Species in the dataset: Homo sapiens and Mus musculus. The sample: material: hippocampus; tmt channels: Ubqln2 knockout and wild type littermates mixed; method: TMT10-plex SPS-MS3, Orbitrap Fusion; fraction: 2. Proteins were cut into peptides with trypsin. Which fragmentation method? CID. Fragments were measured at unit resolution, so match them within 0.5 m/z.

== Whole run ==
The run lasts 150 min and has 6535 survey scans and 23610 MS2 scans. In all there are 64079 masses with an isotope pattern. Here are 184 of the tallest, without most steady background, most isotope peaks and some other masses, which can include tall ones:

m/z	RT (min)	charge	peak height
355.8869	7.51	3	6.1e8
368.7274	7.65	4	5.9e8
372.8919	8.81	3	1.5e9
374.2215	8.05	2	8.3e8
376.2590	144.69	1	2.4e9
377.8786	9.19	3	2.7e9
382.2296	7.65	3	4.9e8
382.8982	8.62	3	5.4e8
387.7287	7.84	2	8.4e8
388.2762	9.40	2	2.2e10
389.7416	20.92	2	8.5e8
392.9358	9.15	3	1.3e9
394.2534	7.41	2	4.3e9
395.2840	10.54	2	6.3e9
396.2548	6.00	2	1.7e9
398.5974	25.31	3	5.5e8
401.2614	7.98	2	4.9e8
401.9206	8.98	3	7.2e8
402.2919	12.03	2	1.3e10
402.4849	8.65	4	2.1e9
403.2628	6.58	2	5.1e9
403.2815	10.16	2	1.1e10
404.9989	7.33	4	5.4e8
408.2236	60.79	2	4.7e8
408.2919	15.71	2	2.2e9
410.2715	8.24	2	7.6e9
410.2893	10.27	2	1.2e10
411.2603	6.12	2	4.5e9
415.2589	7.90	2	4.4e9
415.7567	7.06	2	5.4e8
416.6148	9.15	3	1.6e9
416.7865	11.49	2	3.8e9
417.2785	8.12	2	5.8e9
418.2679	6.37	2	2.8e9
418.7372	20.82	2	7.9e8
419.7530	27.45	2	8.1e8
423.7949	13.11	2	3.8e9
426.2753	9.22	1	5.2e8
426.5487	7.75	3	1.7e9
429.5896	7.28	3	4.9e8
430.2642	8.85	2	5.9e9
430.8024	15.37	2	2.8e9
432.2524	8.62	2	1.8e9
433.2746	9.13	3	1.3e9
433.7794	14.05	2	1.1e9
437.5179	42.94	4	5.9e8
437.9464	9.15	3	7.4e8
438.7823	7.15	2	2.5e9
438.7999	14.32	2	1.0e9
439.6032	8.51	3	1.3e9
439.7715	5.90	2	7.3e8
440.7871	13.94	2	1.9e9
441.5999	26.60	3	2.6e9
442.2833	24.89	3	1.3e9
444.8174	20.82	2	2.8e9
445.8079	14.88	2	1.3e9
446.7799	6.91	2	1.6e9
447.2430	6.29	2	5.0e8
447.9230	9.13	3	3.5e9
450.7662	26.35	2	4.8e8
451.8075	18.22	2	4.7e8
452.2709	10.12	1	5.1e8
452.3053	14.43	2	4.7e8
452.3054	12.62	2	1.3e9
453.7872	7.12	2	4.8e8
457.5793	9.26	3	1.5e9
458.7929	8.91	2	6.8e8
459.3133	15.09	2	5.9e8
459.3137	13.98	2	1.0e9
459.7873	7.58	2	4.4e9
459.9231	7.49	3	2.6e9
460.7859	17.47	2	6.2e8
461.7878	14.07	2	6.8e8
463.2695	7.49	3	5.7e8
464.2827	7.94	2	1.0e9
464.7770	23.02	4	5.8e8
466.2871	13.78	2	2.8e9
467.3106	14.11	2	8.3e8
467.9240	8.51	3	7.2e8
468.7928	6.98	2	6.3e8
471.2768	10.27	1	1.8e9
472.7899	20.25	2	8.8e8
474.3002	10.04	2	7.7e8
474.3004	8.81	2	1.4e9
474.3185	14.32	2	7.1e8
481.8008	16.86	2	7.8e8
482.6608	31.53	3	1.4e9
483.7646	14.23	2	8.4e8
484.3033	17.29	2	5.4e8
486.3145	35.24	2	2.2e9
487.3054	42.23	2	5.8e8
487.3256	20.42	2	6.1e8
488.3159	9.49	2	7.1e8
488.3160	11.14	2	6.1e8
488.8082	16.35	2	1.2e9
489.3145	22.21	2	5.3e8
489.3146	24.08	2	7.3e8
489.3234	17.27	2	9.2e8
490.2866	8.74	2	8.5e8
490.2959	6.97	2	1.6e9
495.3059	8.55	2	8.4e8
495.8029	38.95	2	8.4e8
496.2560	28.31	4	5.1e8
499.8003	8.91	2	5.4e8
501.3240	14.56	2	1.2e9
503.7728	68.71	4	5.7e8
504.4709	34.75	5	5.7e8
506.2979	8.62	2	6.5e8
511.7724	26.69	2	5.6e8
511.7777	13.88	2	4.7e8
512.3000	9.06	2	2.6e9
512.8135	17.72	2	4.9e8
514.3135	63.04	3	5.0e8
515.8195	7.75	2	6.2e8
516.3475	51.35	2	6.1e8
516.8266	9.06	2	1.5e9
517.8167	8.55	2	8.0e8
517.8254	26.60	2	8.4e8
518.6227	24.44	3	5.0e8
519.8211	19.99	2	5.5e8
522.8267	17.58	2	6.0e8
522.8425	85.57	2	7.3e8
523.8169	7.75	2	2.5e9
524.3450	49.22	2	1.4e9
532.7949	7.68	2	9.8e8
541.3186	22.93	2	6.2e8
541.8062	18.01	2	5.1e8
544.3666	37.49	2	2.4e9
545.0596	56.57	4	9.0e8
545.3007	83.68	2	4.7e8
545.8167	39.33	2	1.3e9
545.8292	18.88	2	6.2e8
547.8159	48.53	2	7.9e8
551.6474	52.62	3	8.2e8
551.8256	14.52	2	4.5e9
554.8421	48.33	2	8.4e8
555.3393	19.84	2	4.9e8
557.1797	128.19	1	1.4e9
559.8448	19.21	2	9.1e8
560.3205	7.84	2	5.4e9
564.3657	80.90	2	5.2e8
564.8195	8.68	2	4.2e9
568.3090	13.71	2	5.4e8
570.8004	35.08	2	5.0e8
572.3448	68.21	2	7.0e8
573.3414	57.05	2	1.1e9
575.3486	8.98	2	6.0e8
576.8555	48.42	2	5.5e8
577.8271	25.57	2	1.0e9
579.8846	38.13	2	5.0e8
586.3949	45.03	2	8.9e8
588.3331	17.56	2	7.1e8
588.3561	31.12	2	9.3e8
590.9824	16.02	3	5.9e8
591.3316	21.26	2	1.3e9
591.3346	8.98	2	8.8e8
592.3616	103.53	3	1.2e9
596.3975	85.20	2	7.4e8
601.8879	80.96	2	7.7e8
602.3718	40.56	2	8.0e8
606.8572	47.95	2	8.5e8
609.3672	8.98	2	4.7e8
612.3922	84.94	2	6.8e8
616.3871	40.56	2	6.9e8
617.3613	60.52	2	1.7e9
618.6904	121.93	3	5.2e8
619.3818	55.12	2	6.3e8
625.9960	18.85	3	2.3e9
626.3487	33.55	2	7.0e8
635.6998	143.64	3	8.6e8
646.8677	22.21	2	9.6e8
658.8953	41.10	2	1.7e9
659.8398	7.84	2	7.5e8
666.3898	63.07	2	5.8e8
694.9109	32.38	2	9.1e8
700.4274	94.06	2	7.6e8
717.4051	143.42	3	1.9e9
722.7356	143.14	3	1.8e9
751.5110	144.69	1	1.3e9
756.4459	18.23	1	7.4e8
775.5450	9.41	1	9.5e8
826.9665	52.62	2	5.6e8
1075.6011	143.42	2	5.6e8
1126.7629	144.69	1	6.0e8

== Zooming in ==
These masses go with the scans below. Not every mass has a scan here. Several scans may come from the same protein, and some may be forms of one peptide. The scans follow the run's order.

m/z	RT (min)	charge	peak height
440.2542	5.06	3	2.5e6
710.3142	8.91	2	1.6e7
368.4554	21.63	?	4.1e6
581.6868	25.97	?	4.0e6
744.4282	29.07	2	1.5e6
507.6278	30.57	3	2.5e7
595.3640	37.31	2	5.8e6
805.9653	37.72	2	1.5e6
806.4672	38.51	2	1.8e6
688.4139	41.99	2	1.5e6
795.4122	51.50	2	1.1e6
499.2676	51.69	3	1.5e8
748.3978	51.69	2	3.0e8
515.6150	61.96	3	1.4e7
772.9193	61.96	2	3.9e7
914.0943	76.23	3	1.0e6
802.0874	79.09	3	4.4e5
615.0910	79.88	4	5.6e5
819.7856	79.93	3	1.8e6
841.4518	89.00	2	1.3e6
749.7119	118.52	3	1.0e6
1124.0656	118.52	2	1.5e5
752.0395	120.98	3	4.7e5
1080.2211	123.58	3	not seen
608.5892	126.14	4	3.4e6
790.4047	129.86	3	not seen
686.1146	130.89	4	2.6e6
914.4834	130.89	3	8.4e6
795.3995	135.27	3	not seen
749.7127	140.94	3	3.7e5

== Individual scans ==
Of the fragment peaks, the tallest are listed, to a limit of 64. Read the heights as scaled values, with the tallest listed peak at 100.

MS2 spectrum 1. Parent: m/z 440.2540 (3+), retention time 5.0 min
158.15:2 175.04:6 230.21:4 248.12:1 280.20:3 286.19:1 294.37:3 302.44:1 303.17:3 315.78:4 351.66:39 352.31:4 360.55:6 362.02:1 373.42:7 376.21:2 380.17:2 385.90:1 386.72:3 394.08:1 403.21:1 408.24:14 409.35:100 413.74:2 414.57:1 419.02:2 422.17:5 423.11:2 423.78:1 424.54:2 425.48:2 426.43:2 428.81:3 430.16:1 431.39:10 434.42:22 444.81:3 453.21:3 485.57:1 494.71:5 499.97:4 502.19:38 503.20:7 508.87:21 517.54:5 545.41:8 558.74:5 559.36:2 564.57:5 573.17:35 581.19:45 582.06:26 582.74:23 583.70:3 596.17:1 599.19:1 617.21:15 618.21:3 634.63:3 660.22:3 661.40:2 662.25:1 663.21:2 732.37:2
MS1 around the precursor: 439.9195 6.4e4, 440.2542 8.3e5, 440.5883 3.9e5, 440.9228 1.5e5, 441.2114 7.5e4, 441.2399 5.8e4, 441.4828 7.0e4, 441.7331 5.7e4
Best match: [TMT6plex]-K[TMT6plex]DDAQQR - near certain
Peaks accounted for:
ion	m/z
y(1)	175.04
y(2)	303.17
y(3)	431.39
y(4)	502.19
y(5)	617.21
b(2)++	351.66
b(3)++	409.35
b(4)++	444.81
b(5)++	508.87
b(6)++	573.17
precursor-H2O+++	434.42
y(4) isotope	503.20
y(5) isotope	618.21

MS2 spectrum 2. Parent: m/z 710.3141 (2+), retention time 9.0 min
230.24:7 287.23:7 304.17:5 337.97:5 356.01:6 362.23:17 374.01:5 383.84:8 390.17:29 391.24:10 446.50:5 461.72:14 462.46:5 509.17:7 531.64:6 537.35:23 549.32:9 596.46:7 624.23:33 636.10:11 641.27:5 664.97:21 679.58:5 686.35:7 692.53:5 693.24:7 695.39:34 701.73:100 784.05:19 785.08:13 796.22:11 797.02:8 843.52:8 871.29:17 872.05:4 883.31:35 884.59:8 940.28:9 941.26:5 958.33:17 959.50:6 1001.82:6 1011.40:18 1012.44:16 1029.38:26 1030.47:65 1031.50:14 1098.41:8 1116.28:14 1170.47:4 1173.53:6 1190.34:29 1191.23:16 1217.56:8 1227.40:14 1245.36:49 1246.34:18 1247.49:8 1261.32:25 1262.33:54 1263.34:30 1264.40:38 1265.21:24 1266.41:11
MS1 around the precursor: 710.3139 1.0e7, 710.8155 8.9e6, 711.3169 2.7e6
Best match: [TMT6plex]-C[Carbamidomethyl]FSC[Carbamidomethyl]SSASER - near certain
Peaks accounted for:
ion	m/z
y(2)	304.17
y(5)	549.32
y(6)	636.10
y(7)	796.22
y(8)	883.31
y(9)	1030.47
b(1)	390.17
b(2)	537.35
b(3)	624.23
b(5)	871.29
b(6)	958.33
b(7)	1029.38
b(8)	1116.28
b(9)	1245.36
y(2)-NH3	287.23
y(3)-NH3	374.01
b(6)-H2O	940.28
b(7)-H2O	1011.40
b(8)-H2O	1098.41
b(9)-H2O	1227.40
a(1)	362.23
a(2)	509.17
precursor-H2O++	701.73
b(6)-H2O isotope	941.26
b(6) isotope	959.50
y(9) isotope	1031.50
b(9) isotope	1246.34

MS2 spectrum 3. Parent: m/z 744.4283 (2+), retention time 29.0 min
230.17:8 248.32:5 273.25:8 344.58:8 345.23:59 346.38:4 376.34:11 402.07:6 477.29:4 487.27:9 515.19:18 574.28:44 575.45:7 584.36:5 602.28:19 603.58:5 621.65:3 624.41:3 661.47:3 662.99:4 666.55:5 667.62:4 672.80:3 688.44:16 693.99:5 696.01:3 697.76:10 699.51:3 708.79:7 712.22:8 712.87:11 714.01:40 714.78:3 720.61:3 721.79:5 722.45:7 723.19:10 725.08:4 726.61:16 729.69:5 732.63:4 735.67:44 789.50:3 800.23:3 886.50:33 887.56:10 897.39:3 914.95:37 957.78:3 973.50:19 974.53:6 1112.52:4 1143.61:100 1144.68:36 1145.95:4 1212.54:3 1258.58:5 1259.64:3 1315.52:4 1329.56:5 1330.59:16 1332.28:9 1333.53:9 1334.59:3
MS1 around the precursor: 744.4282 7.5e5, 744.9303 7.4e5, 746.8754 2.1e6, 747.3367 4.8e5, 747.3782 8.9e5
Best match: [TMT6plex]-N[Deamidated]GISPTNPTK[TMT6plex] - near certain
Peaks accounted for:
ion	m/z
y(1)	376.34
y(2)	477.29
y(3)	574.28
y(4)	688.44
y(5)	789.50
y(6)	886.50
y(7)	973.50
y(9)	1143.61
b(1)	345.23
b(2)	402.07
b(3)	515.19
b(4)	602.28
b(5)	699.51
b(6)	800.23
b(9)	1112.52
b(4)-H2O	584.36
b(7)-NH3	897.39
a(3) or y(7)++	487.27
precursor-H2O++	735.67
y(3) isotope	575.45
y(6) isotope	887.56
y(7) isotope	974.53
y(9) isotope	1144.68

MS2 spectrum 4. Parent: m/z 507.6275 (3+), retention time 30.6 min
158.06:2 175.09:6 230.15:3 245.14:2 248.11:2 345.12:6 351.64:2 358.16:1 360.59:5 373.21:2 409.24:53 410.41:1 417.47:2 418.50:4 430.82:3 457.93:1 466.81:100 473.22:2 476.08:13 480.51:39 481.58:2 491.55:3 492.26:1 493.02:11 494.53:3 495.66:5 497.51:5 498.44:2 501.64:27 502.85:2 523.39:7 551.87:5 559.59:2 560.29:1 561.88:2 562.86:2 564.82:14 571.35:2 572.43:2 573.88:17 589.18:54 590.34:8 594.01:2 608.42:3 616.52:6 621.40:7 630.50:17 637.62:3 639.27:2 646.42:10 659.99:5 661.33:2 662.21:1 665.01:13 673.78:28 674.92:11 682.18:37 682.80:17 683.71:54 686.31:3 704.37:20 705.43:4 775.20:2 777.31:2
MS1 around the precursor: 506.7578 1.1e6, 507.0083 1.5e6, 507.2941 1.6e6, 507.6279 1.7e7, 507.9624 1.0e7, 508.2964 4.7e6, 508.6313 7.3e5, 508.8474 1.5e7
Best match: [TMT6plex]-N[Deamidated]K[TMT6plex]DDLTLSR - near certain
Peaks accounted for:
ion	m/z
y(1)	175.09
y(4)	476.08
y(6)	704.37
b(1)	345.12
b(2)++	351.64
b(3)++	409.24
b(4)++	466.81
b(5)++	523.39
b(6)++	573.88
b(7)++	630.50
b(8)++	673.78
y(1)-NH3	158.06
y(2)-NH3	245.14
y(6)-H2O	686.31
b(6)-H2O++	564.82
b(8)-H2O++	665.01
y(8)++ or y(5)	589.18
precursor-H2O+++	501.64
y(6) isotope	705.43

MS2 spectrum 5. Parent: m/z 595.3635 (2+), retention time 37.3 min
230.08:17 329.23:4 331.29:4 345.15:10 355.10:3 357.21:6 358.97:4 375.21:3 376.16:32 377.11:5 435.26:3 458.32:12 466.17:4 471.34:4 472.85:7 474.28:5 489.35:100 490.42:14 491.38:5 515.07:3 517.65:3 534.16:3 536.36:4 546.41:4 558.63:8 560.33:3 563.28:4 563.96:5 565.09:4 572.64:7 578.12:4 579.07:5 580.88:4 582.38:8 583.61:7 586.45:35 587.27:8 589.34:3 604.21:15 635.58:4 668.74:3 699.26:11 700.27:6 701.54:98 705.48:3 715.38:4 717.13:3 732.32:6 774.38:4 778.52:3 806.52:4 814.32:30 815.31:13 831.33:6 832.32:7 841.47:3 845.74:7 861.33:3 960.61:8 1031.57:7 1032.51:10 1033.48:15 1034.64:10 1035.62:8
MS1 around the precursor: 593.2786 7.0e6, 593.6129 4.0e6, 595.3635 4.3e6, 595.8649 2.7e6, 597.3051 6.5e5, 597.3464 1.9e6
Best match: [TMT6plex]-EGGLLDK[TMT6plex] - likely; or [TMT6plex]-EGGLIDK[TMT6plex] - long shot
The sequence fits with Ile and with Leu.
Fragments explained for the leading candidate:
ion	m/z
y(1)	376.16
y(3)	604.21
y(5)	774.38
y(6)	831.33
b(5)	699.26
b(6)	814.32
precursor-H2O++	586.45
y(1) isotope	377.11
b(6) isotope	815.31

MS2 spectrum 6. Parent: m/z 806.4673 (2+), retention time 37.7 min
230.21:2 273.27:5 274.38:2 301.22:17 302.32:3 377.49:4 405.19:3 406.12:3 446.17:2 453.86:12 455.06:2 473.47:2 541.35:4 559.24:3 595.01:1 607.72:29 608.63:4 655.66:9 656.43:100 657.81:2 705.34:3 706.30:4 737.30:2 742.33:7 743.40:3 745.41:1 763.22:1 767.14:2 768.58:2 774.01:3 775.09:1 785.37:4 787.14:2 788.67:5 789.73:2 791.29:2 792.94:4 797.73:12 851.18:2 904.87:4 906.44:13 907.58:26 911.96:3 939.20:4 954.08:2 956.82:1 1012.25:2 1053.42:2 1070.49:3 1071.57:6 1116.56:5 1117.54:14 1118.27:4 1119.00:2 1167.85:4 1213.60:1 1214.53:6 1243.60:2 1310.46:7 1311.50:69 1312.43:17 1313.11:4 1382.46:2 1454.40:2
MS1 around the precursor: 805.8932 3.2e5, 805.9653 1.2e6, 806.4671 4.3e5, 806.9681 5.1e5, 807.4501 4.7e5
Best match: [TMT6plex]-APPPIPPGSQAPPR picked at isotope +1 - toss-up
Peaks accounted for:
ion	m/z
y(8)++	405.19
y(9)	906.44
y(9)++	453.86
y(11)	1116.56
y(12)++	607.72
y(13)++	655.66
b(1)	301.22
b(5)	705.34
a(1)	273.27
precursor-NH3++	797.73

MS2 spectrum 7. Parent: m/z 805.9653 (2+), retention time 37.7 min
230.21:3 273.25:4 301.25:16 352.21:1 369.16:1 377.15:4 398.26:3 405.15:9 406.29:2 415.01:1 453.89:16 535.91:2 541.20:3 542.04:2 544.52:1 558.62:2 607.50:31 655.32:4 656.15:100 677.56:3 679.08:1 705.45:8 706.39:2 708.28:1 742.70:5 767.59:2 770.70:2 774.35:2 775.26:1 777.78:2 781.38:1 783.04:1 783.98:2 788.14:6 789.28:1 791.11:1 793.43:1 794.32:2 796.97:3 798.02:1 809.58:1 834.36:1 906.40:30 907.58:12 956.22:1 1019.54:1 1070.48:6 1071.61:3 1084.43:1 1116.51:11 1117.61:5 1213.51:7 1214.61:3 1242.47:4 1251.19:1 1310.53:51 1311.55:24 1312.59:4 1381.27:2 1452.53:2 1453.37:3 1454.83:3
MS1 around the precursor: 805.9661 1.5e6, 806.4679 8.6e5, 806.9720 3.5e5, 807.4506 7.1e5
Best match: [TMT6plex]-APPPIPPGSQAPPR - near certain
Peaks accounted for:
ion	m/z
y(6)	655.32
y(8)++	405.15
y(9)	906.40
y(9)++	453.89
y(11)	1116.51
y(12)	1213.51
y(12)++	607.50
y(13)	1310.53
y(13)++	656.15
b(1)	301.25
b(2)	398.26
b(5)	705.45
b(11)	1242.47
a(1)	273.25
a(5)	677.56
a(6)	774.35
precursor-H2O++	796.97
b(5) isotope	706.39
y(9) isotope	907.58
y(11) isotope	1117.61
y(13) isotope	1311.55

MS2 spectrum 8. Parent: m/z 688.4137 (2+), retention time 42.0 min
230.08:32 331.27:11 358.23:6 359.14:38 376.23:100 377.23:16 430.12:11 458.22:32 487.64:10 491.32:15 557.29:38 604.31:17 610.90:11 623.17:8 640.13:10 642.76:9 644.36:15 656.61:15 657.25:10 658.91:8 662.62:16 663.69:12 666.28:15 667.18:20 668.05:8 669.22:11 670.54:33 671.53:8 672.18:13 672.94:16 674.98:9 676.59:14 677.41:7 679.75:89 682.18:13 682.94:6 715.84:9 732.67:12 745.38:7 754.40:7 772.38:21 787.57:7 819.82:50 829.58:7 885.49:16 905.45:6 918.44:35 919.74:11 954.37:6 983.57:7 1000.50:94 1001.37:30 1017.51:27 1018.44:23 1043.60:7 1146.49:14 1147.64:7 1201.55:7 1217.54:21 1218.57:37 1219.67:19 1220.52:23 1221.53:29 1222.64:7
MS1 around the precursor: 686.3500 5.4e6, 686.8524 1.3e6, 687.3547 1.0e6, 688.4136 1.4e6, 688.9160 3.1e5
Best match: [TMT6plex]-EVVSQLDK[TMT6plex] - very likely; or [TMT6plex]-EVVSQIDK[TMT6plex] - long shot
The sequence fits with Ile and with Leu.
Fragments explained for the leading candidate:
ion	m/z
y(1)	376.23
y(2)	491.32
y(3)	604.31
y(6)	918.44
y(7)	1017.51
b(1)	359.14
b(2)	458.22
b(3)	557.29
b(4)	644.36
b(5)	772.38
b(6)	885.49
b(7)	1000.50
y(1)-H2O	358.23
b(5)-H2O	754.40
b(7)-NH3	983.57
a(1)	331.27
a(2)	430.12
precursor-H2O++	679.75
y(1) isotope	377.23
b(7) isotope	1001.37

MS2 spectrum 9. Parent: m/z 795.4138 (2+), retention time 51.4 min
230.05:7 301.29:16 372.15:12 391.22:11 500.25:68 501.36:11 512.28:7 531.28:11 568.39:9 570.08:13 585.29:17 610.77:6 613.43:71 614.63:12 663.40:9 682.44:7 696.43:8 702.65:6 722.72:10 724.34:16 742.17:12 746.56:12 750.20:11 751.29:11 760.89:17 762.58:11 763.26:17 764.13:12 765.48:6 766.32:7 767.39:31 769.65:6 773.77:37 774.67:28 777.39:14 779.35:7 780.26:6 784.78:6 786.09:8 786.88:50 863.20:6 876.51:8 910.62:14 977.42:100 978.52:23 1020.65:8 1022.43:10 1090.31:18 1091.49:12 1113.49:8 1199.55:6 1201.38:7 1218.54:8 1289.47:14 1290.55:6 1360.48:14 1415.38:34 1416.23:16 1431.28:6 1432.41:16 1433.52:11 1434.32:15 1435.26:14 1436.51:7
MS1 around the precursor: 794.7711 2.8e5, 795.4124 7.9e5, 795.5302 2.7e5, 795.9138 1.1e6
Best match: [TMT6plex]-AAQLPSLC[Carbamidomethyl]ETDR - very likely
Peaks accounted for:
ion	m/z
y(3)	391.22
y(8)	977.42
y(9)	1090.31
y(10)	1218.54
y(11)	1289.47
b(1)	301.29
b(2)	372.15
b(3)	500.25
b(4)	613.43
b(7)	910.62
b(9)	1199.55
b(11)	1415.38
y(7)-NH3	863.20
y(10)-NH3	1201.38
b(6)-H2O	779.35
a(4)	585.29
a(5)	682.44
b(3) isotope	501.36
b(4) isotope	614.63
y(8) isotope	978.52
y(9) isotope	1091.49
y(11) isotope	1290.55
b(11) isotope	1416.23

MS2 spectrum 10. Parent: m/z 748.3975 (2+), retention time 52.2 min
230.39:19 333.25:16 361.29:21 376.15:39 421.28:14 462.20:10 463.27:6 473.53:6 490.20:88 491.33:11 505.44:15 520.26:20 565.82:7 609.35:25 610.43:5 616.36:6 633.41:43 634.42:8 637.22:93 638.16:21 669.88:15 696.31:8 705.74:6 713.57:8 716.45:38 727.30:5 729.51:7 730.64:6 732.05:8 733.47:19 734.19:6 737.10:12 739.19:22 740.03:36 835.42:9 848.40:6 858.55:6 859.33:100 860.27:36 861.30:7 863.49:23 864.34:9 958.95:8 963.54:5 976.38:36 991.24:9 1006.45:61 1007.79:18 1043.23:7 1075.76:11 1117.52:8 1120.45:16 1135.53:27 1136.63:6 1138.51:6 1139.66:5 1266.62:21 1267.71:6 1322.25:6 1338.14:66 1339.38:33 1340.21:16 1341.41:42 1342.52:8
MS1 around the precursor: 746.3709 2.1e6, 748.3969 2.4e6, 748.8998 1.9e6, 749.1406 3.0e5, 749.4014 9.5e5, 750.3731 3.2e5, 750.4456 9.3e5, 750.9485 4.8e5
Best match: [TMT6plex]-MEFPEQEK[TMT6plex] - near certain
Peaks accounted for:
ion	m/z
y(1)	376.15
y(2)	505.44
y(3)	633.41
y(5)	859.33
y(6)	1006.45
y(7)	1135.53
b(1)	361.29
b(2)	490.20
b(3)	637.22
b(4)	734.19
b(5)	863.49
b(6)	991.24
b(7)	1120.45
y(3)-NH3	616.36
y(5)-H2O++	421.28
y(7)-H2O	1117.52
b(4)-H2O	716.45
a(1)	333.25
a(2)	462.20
a(3)	609.35
a(5)	835.42
a(6)	963.54
precursor-H2O++	739.19
b(2) isotope	491.33
y(3) isotope	634.42
b(3) isotope	638.16
y(5) isotope	860.27
b(5) isotope	864.34
y(7) isotope	1136.63

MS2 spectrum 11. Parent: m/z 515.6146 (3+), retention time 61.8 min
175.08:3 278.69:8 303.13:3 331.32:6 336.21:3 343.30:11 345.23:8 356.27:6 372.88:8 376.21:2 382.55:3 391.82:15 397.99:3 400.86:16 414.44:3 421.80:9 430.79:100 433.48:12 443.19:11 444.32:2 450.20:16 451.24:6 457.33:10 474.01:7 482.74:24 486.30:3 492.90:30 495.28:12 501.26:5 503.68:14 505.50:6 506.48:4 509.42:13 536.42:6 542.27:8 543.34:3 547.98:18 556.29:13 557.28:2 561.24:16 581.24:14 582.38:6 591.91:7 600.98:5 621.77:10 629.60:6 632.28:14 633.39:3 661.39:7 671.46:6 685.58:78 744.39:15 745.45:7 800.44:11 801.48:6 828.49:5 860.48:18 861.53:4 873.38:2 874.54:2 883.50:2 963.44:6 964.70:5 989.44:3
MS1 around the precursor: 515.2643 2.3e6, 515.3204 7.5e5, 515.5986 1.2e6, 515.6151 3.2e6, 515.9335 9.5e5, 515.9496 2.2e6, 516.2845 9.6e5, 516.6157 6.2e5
Best match: [TMT6plex]-NVIEPMASEGLR - near certain
Peaks accounted for:
ion	m/z
y(1)	175.08
y(3)	345.23
y(5)	561.24
y(6)	632.28
y(8)	860.48
y(8)++	430.79
y(9)	989.44
y(9)++	495.28
b(2)	443.19
b(3)	556.29
b(3)++	278.69
b(4)++	343.30
b(5)++	391.82
b(6)++	457.33
b(7)++	492.90
b(8)++	536.42
b(11)++	685.58
y(8)-H2O++	421.80
b(2) isotope	444.32
b(3) isotope	557.28
y(6) isotope	633.39
y(8) isotope	861.53

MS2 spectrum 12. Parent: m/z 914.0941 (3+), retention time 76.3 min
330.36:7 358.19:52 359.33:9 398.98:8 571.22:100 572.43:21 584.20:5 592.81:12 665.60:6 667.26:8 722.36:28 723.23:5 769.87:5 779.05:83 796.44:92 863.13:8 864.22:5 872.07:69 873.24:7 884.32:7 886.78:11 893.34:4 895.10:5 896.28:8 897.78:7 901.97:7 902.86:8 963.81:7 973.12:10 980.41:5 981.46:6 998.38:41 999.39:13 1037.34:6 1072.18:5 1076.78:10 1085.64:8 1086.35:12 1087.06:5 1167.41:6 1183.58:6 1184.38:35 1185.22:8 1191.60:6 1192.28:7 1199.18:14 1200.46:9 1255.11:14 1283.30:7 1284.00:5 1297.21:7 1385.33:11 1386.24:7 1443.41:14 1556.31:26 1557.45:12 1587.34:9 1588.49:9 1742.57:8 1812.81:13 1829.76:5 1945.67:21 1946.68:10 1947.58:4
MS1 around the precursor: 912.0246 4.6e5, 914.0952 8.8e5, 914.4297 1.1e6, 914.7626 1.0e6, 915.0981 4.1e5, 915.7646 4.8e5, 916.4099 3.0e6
Best match: [TMT6plex]-QPPDSGPM[Oxidation]C[Carbamidomethyl]DLLWSDPQPQNGR - very likely
Peaks accounted for:
ion	m/z
y(5)	571.22
y(7)	796.44
y(7)++	398.98
y(9)	998.38
y(10)	1184.38
y(10)++	592.81
y(21)++	1192.28
b(1)	358.19
b(4)	667.26
b(11)	1443.41
b(11)++	722.36
b(12)++	779.05
b(13)	1742.57
b(13)++	872.07
b(14)	1829.76
b(15)++	973.12
b(17)++	1085.64
b(20)++	1255.11
y(8)-H2O	893.34
y(9)-H2O	980.41
y(9)-NH3	981.46
y(10)-NH3	1167.41
b(12)-H2O++	769.87
b(14)-NH3	1812.81
b(15)-H2O++	963.81
y(19)-NH3++ or y(19)-H2O++	1086.35
b(1) isotope	359.33
y(9) isotope	999.39
y(10) isotope	1185.22

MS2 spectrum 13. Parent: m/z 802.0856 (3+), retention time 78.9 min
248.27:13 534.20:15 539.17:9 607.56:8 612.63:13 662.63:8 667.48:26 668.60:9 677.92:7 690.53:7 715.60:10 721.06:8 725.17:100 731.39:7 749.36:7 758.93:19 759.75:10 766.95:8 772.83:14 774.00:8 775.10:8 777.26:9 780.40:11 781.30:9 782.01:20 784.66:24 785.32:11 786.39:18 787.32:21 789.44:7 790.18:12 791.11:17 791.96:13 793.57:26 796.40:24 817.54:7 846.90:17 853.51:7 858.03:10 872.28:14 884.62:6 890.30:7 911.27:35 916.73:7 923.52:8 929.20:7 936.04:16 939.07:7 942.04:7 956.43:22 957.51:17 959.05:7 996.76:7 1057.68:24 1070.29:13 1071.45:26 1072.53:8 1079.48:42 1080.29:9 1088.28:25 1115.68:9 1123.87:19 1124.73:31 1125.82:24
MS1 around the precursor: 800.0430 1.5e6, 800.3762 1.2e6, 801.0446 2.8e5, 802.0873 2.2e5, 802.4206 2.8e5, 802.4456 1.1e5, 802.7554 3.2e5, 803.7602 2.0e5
Best match: unassigned

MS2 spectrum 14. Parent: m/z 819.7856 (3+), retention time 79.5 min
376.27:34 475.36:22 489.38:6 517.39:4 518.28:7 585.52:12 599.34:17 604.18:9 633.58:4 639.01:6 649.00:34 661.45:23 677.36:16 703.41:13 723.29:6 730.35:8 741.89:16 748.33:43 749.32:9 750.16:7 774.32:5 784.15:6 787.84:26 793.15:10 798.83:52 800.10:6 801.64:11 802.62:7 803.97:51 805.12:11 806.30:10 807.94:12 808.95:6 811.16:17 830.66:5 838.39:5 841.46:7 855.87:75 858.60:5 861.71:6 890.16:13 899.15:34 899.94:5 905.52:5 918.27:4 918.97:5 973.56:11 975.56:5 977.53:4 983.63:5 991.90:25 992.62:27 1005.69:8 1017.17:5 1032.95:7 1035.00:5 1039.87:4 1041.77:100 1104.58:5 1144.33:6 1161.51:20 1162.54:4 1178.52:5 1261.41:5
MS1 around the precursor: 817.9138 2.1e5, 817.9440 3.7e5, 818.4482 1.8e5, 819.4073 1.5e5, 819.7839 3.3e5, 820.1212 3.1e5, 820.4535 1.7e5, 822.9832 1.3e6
Best match: [TMT6plex]-VHSPVVEGYVGENISGEVK[TMT6plex] - near certain
Peaks accounted for:
ion	m/z
y(1)	376.27
y(2)	475.36
y(4)	661.45
y(5)	748.33
y(7)	975.56
y(8)	1104.58
y(9)	1161.51
b(7)	977.53
b(7)++	489.38
b(9)++	599.34
b(10)++	649.00
b(11)++	677.36
b(12)++	741.89
b(13)++	798.83
b(14)++	855.87
b(15)++	899.15
b(17)++	991.90
b(18)++	1041.77
y(5)-H2O	730.35
y(11)-H2O++	703.41
b(15)-H2O++	890.16
y(5) isotope	749.32
y(9) isotope	1162.54

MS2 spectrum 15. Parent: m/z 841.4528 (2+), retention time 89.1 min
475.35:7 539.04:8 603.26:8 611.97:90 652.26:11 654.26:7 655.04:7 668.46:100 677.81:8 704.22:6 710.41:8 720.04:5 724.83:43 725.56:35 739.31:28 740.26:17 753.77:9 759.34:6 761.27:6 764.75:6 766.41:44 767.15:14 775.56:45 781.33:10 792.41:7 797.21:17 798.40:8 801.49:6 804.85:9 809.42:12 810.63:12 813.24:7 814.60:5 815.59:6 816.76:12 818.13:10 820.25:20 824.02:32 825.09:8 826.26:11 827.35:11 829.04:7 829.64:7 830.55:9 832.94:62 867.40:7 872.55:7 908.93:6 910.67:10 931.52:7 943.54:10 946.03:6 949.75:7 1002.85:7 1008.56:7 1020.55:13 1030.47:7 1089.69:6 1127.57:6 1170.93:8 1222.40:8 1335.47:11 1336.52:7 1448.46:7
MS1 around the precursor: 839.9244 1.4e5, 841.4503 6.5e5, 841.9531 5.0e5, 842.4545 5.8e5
Best match: [TMT6plex]-GHDLSPLASDILTN - near certain
Peaks accounted for:
ion	m/z
y(9)	943.54
y(10)	1030.47
b(3)	539.04
b(4)	652.26
b(5)	739.31
b(8)	1020.55
b(10)	1222.40
b(10)++	611.97
b(11)	1335.47
b(11)++	668.46
b(12)++	724.83
b(13)++	775.56
b(7)-H2O	931.52
b(9)-H2O	1089.69
b(11) isotope	1336.52

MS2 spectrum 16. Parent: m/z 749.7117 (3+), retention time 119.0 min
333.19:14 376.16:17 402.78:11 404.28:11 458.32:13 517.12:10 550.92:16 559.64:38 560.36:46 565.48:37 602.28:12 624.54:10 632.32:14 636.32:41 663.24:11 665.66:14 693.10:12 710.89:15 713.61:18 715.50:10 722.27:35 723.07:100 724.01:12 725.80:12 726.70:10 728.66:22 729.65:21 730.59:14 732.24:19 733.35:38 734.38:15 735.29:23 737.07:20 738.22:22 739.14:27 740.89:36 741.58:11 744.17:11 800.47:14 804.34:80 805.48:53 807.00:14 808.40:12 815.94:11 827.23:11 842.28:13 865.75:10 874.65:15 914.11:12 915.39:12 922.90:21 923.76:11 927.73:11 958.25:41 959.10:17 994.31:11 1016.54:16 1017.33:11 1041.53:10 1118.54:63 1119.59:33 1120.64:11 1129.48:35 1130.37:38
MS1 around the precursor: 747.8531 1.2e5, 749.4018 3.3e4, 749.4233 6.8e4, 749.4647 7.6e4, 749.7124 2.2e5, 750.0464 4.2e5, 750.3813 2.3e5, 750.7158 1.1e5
Best match: [TMT6plex]-N[Deamidated]GTVMAPDLPEM[Oxidation]LDLAGTR - very likely
Peaks accounted for:
ion	m/z
y(3)	333.19
y(4)	404.28
y(5)	517.12
y(6)	632.32
y(10)	1118.54
y(10)++	559.64
y(13)++	722.27
b(4)	602.28
b(5)	733.35
b(6)	804.34
b(8)	1016.54
b(9)	1129.48
b(9)++	565.48
b(13)++	808.40
b(16)++	958.25
b(5) isotope	734.38
b(6) isotope	805.48
y(10) isotope	1119.59

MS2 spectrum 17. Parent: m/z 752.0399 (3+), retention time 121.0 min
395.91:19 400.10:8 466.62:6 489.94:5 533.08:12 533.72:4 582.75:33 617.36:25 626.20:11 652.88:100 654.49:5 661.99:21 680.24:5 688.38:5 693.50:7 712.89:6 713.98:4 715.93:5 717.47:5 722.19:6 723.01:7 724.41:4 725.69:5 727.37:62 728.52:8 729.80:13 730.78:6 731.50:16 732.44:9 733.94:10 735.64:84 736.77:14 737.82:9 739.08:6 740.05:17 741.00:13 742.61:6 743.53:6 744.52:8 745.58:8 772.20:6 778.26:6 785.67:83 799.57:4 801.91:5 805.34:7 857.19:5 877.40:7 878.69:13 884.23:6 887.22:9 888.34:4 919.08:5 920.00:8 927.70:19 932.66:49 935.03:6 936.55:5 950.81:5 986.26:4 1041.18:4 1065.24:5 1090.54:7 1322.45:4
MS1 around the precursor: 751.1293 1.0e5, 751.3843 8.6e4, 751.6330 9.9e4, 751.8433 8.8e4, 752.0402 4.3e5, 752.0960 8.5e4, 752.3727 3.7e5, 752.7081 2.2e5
Best match: [TMT6plex]-FNAENMEVSAFPGDVEIR - very likely
Peaks accounted for:
ion	m/z
y(6)	688.38
y(7)	785.67
y(8)	932.66
y(10)	1090.54
b(5)	805.34
b(6)	936.55
b(8)++	582.75
b(9)++	626.20
b(10)++	661.99
b(11)++	735.64
b(9)-H2O++	617.36
b(10)-H2O++	652.88

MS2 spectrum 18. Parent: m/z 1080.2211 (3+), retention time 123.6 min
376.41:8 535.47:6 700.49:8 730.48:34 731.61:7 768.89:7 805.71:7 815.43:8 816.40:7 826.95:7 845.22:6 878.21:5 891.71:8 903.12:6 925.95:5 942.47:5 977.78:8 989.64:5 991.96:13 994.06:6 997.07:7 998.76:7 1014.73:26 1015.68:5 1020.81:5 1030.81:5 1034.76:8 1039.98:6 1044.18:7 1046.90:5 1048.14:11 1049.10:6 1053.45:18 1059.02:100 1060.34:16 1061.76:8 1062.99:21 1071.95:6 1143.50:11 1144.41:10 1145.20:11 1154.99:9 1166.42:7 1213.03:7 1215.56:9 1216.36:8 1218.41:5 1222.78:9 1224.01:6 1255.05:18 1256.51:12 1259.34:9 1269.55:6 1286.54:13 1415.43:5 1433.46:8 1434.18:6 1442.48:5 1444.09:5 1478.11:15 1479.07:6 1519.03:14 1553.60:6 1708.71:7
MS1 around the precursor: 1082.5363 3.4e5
Best match: [TMT6plex]-DIIEDEDGVAM[Oxidation]PHQWLEGNLPVSAK[TMT6plex] picked at isotope +1 - very likely; or [TMT6plex]-DIIEDEDGVAM[Oxidation]PHQ[Deamidated]WLEGNLPVSAK[TMT6plex] - long shot
Deamidation and a 13C precursor both add about 1 Da.
Fragments explained for the leading candidate:
ion	m/z
y(1)	376.41
y(5)	730.48
y(8)	1014.73
y(9)	1143.50
y(10)	1256.51
y(14)++	903.12
y(17)++	1061.76
b(4)	700.49
b(5)	815.43
b(9)	1215.56
b(10)	1286.54
b(11)	1433.46
b(16)++	1048.14
b(20)++	1255.05
y(5) isotope	731.61
y(8) isotope	1015.68

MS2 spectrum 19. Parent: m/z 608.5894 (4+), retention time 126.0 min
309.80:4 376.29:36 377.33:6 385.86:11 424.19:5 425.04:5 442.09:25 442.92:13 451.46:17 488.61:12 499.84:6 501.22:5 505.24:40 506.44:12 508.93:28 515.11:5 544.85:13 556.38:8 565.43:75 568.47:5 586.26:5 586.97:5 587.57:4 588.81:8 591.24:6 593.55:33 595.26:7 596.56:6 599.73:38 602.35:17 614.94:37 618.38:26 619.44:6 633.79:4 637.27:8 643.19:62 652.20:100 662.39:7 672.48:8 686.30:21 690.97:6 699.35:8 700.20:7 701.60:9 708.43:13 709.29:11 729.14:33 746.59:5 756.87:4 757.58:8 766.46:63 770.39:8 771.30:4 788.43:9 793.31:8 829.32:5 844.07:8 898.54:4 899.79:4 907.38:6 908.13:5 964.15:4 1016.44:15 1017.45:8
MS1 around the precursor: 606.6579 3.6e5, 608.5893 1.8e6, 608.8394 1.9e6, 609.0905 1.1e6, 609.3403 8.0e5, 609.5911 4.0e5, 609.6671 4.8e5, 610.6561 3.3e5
Best match: [TMT6plex]-GPETSSLDLVDIQTQLEK[TMT6plex] - near certain
Peaks accounted for:
ion	m/z
y(1)	376.29
y(2)	505.24
y(3)	618.38
y(4)	746.59
y(6)++	488.61
y(7)++	544.85
y(8)++	602.35
y(9)++	652.20
y(10)++	708.43
b(5)	701.60
b(6)	788.43
b(7)++	451.46
b(8)	1016.44
b(8)++	508.93
b(9)++	565.43
b(10)++	614.94
b(11)++	672.48
b(12)++	729.14
b(16)++	964.15
b(6)-H2O	770.39
b(9)-H2O++	556.38
y(1) isotope	377.33
y(3) isotope	619.44
b(6)-H2O isotope	771.30
b(8) isotope	1017.45

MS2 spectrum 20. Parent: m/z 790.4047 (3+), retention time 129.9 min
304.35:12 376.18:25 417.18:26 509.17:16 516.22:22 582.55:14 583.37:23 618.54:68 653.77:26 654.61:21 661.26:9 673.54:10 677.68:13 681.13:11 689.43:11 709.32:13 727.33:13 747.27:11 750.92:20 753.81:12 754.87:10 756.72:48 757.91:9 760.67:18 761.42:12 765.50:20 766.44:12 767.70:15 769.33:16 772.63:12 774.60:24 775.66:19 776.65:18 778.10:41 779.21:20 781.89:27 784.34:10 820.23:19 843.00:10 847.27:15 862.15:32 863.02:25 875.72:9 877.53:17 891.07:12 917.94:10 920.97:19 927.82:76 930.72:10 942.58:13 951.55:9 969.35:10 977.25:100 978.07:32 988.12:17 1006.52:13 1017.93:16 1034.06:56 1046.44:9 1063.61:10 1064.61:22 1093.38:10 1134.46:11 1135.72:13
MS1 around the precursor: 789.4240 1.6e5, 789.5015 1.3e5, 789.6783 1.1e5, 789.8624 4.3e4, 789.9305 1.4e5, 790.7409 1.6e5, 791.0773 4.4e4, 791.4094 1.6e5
Best match: [TMT6plex]-SAEPNAM[Oxidation]AFAAGETFLVLER - very likely
Peaks accounted for:
ion	m/z
y(3)	417.18
y(4)	516.22
y(7)	877.53
y(8)	1006.52
y(9)	1063.61
y(10)	1134.46
b(10)++	618.54
b(11)++	653.77
b(16)++	927.82
b(17)++	977.25
b(15)-H2O++	862.15

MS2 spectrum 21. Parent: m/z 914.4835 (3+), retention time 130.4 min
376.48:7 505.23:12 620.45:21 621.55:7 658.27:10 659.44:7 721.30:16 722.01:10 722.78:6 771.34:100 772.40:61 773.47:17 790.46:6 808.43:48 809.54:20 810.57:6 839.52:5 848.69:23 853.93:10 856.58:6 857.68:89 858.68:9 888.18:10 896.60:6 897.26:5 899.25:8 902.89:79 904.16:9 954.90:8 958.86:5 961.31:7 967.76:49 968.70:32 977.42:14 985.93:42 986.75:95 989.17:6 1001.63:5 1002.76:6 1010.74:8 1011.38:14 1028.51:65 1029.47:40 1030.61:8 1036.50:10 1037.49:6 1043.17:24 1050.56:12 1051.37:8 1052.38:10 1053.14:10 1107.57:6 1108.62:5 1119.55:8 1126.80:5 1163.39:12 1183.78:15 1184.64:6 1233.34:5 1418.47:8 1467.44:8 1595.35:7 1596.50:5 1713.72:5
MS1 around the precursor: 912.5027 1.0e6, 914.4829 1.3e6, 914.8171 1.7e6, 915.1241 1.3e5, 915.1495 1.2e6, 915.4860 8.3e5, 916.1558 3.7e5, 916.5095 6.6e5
Best match: [TMT6plex]-LSVEIPC[Carbamidomethyl]PPPVSEADLSTDEK[TMT6plex] - near certain
Peaks accounted for:
ion	m/z
y(2)	505.23
y(3)	620.45
y(4)	721.30
y(5)	808.43
y(7)	1036.50
y(14)	1713.72
y(14)++	857.68
y(16)++	985.93
b(4)	658.27
b(5)	771.34
b(7)	1028.51
b(14)++	853.93
b(16)++	967.76
b(20)++	1183.78
y(5)-H2O	790.46
b(18)-H2O++	1052.38
y(14)-H2O++ or y(14)-NH3++	848.69
y(16)-NH3++ or y(16)-H2O++	977.42
b(17)++ or b(7)-NH3	1011.38
y(3) isotope	621.55
b(5) isotope	772.40
y(5) isotope	809.54
b(7) isotope	1029.47
y(7) isotope	1037.49

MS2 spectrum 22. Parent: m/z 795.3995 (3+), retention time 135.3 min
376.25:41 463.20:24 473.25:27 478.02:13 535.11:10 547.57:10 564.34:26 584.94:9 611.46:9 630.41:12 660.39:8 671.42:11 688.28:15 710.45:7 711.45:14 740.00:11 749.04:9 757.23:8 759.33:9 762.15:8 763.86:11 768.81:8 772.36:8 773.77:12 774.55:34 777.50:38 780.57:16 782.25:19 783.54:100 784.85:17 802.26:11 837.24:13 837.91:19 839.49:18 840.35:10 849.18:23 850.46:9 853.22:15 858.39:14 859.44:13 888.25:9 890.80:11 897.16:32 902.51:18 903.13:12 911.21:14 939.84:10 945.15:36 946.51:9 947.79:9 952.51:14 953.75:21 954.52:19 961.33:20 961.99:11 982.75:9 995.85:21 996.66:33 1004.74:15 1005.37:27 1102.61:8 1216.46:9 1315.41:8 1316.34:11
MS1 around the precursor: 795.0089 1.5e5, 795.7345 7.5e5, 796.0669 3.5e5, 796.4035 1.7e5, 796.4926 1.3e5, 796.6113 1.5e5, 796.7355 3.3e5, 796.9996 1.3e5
Best match: QDSFPISLEQAVTDAAM[Oxidation]TSK[TMT6plex] - near certain
Peaks accounted for:
ion	m/z
y(1)	376.25
y(2)	463.20
y(3)	564.34
y(4)	711.45
y(5)	782.25
y(9)++	584.94
y(12)++	749.04
y(14)++	849.18
b(6)	688.28
b(11)	1216.46
b(12)	1315.41
b(18)++	961.33
b(19)++	1005.37
y(16)-H2O++	945.15
b(18)-H2O++	952.51
b(19)-H2O++	995.85

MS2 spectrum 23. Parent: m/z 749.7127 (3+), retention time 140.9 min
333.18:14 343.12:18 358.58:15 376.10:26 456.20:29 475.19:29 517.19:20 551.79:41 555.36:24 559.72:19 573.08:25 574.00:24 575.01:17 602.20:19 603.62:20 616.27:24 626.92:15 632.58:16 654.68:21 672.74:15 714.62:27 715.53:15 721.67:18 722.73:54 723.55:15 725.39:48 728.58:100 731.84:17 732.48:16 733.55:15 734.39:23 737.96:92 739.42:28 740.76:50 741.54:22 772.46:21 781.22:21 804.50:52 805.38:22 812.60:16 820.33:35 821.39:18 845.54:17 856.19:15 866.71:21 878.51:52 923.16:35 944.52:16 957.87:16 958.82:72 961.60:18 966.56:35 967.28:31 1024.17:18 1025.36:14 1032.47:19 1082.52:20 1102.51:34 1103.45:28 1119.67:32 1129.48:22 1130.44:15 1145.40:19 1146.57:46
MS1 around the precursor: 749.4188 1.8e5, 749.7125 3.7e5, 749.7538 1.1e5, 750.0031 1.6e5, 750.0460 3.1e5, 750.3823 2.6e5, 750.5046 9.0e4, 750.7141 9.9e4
Best match: [TMT6plex]-N[Deamidated]GTVM[Oxidation]APDLPEMLDLAGTR - long shot; or [TMT6plex]-N[Deamidated]GTVMAPDLPEM[Oxidation]LDLAGTR - long shot
Same sequence; the site is what is uncertain.
Fragments explained for the leading candidate:
ion	m/z
y(3)	333.18
y(5)	517.19
y(10)	1102.51
y(10)++	551.79
y(13)++	714.62
b(4)	602.20
b(6)	820.33
b(8)	1032.47
b(9)	1145.40
a(3)	475.19
b(6) isotope	821.39
y(10) isotope	1103.45

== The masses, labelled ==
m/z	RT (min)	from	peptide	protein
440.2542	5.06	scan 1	[TMT6plex]-K[TMT6plex]DDAQQR	Nckipsd
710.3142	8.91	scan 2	[TMT6plex]-C[Carbamidomethyl]FSC[Carbamidomethyl]SSASER	Rasal2
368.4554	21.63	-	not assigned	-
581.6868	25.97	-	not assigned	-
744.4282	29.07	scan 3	[TMT6plex]-N[Deamidated]GISPTNPTK[TMT6plex]	Rasal2 (or a close relative)
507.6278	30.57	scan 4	[TMT6plex]-N[Deamidated]K[TMT6plex]DDLTLSR	Map2
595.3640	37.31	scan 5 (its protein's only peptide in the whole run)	[TMT6plex]-EGGLLDK[TMT6plex] (I or L uncertain)	Igf1r (or a close relative) (rests on one peptide)
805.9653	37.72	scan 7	[TMT6plex]-APPPIPPGSQAPPR	Dlgap3
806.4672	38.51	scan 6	[TMT6plex]-APPPIPPGSQAPPR picked at isotope +1 (only a guess)	Dlgap3, if the peptide is right
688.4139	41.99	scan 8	[TMT6plex]-EVVSQLDK[TMT6plex]	Rasal2 (or a close relative)
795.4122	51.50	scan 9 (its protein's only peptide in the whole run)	[TMT6plex]-AAQLPSLC[Carbamidomethyl]ETDR	Ncoa1 (rests on one peptide)
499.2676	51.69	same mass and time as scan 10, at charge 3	[TMT6plex]-MEFPEQEK[TMT6plex]	Map2
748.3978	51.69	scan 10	[TMT6plex]-MEFPEQEK[TMT6plex]	Map2
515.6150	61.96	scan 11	[TMT6plex]-NVIEPMASEGLR	Atp2b4
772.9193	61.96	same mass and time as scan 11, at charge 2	[TMT6plex]-NVIEPMASEGLR	Atp2b4
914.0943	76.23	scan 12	[TMT6plex]-QPPDSGPM[Oxidation]C[Carbamidomethyl]DLLWSDPQPQNGR	Ppp5c
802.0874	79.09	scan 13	not assigned	-
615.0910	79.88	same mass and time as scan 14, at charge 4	[TMT6plex]-VHSPVVEGYVGENISGEVK[TMT6plex]	Map2
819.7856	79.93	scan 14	[TMT6plex]-VHSPVVEGYVGENISGEVK[TMT6plex]	Map2
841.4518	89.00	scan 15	[TMT6plex]-GHDLSPLASDILTN	Map2
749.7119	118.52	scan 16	[TMT6plex]-N[Deamidated]GTVMAPDLPEM[Oxidation]LDLAGTR	Map2
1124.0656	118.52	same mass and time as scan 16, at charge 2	[TMT6plex]-N[Deamidated]GTVMAPDLPEM[Oxidation]LDLAGTR	Map2
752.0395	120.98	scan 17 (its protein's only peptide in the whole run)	[TMT6plex]-FNAENMEVSAFPGDVEIR	Xylb (rests on one peptide)
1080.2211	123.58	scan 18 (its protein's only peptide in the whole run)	[TMT6plex]-DIIEDEDGVAM[Oxidation]PHQWLEGNLPVSAK[TMT6plex] picked at isotope +1	Dgkh (rests on one peptide)
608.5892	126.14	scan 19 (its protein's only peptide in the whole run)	[TMT6plex]-GPETSSLDLVDIQTQLEK[TMT6plex]	Pex5l (rests on one peptide)
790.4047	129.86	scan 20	[TMT6plex]-SAEPNAM[Oxidation]AFAAGETFLVLER	Nckipsd
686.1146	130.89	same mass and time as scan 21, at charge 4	[TMT6plex]-LSVEIPC[Carbamidomethyl]PPPVSEADLSTDEK[TMT6plex]	Map2
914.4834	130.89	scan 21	[TMT6plex]-LSVEIPC[Carbamidomethyl]PPPVSEADLSTDEK[TMT6plex]	Map2
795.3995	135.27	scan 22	QDSFPISLEQAVTDAAM[Oxidation]TSK[TMT6plex]	Map2
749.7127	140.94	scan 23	[TMT6plex]-N[Deamidated]GTVM[Oxidation]APDLPEMLDLAGTR (only a guess)	Map2, if the peptide is right

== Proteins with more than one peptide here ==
- Scans 1 and 20: 2 peptides of NCK-interacting protein with SH3 domain (Nckipsd, Q9ESJ4). These scans cover residues 10-29 and 385-391 of its 714 residues.
- Scans 2, 3 and 8: 3 peptides of RAS protein activator like 2 (Rasal2, E9PW37). These scans cover residues 284-293, 729-736 and 1263-1272 of its 1286 residues. 2 of the peptides could also come from a close relative.
- Scans 4, 10, 14, 15, 16, 21 and 22: 7 peptides of Microtubule-associated protein 2 (Map2, P20357). These scans cover residues 159-166, 393-411, 494-513, 678-686, 722-735, 800-818 and 1175-1195 of its 1828 residues. Scan 23 may belong here too.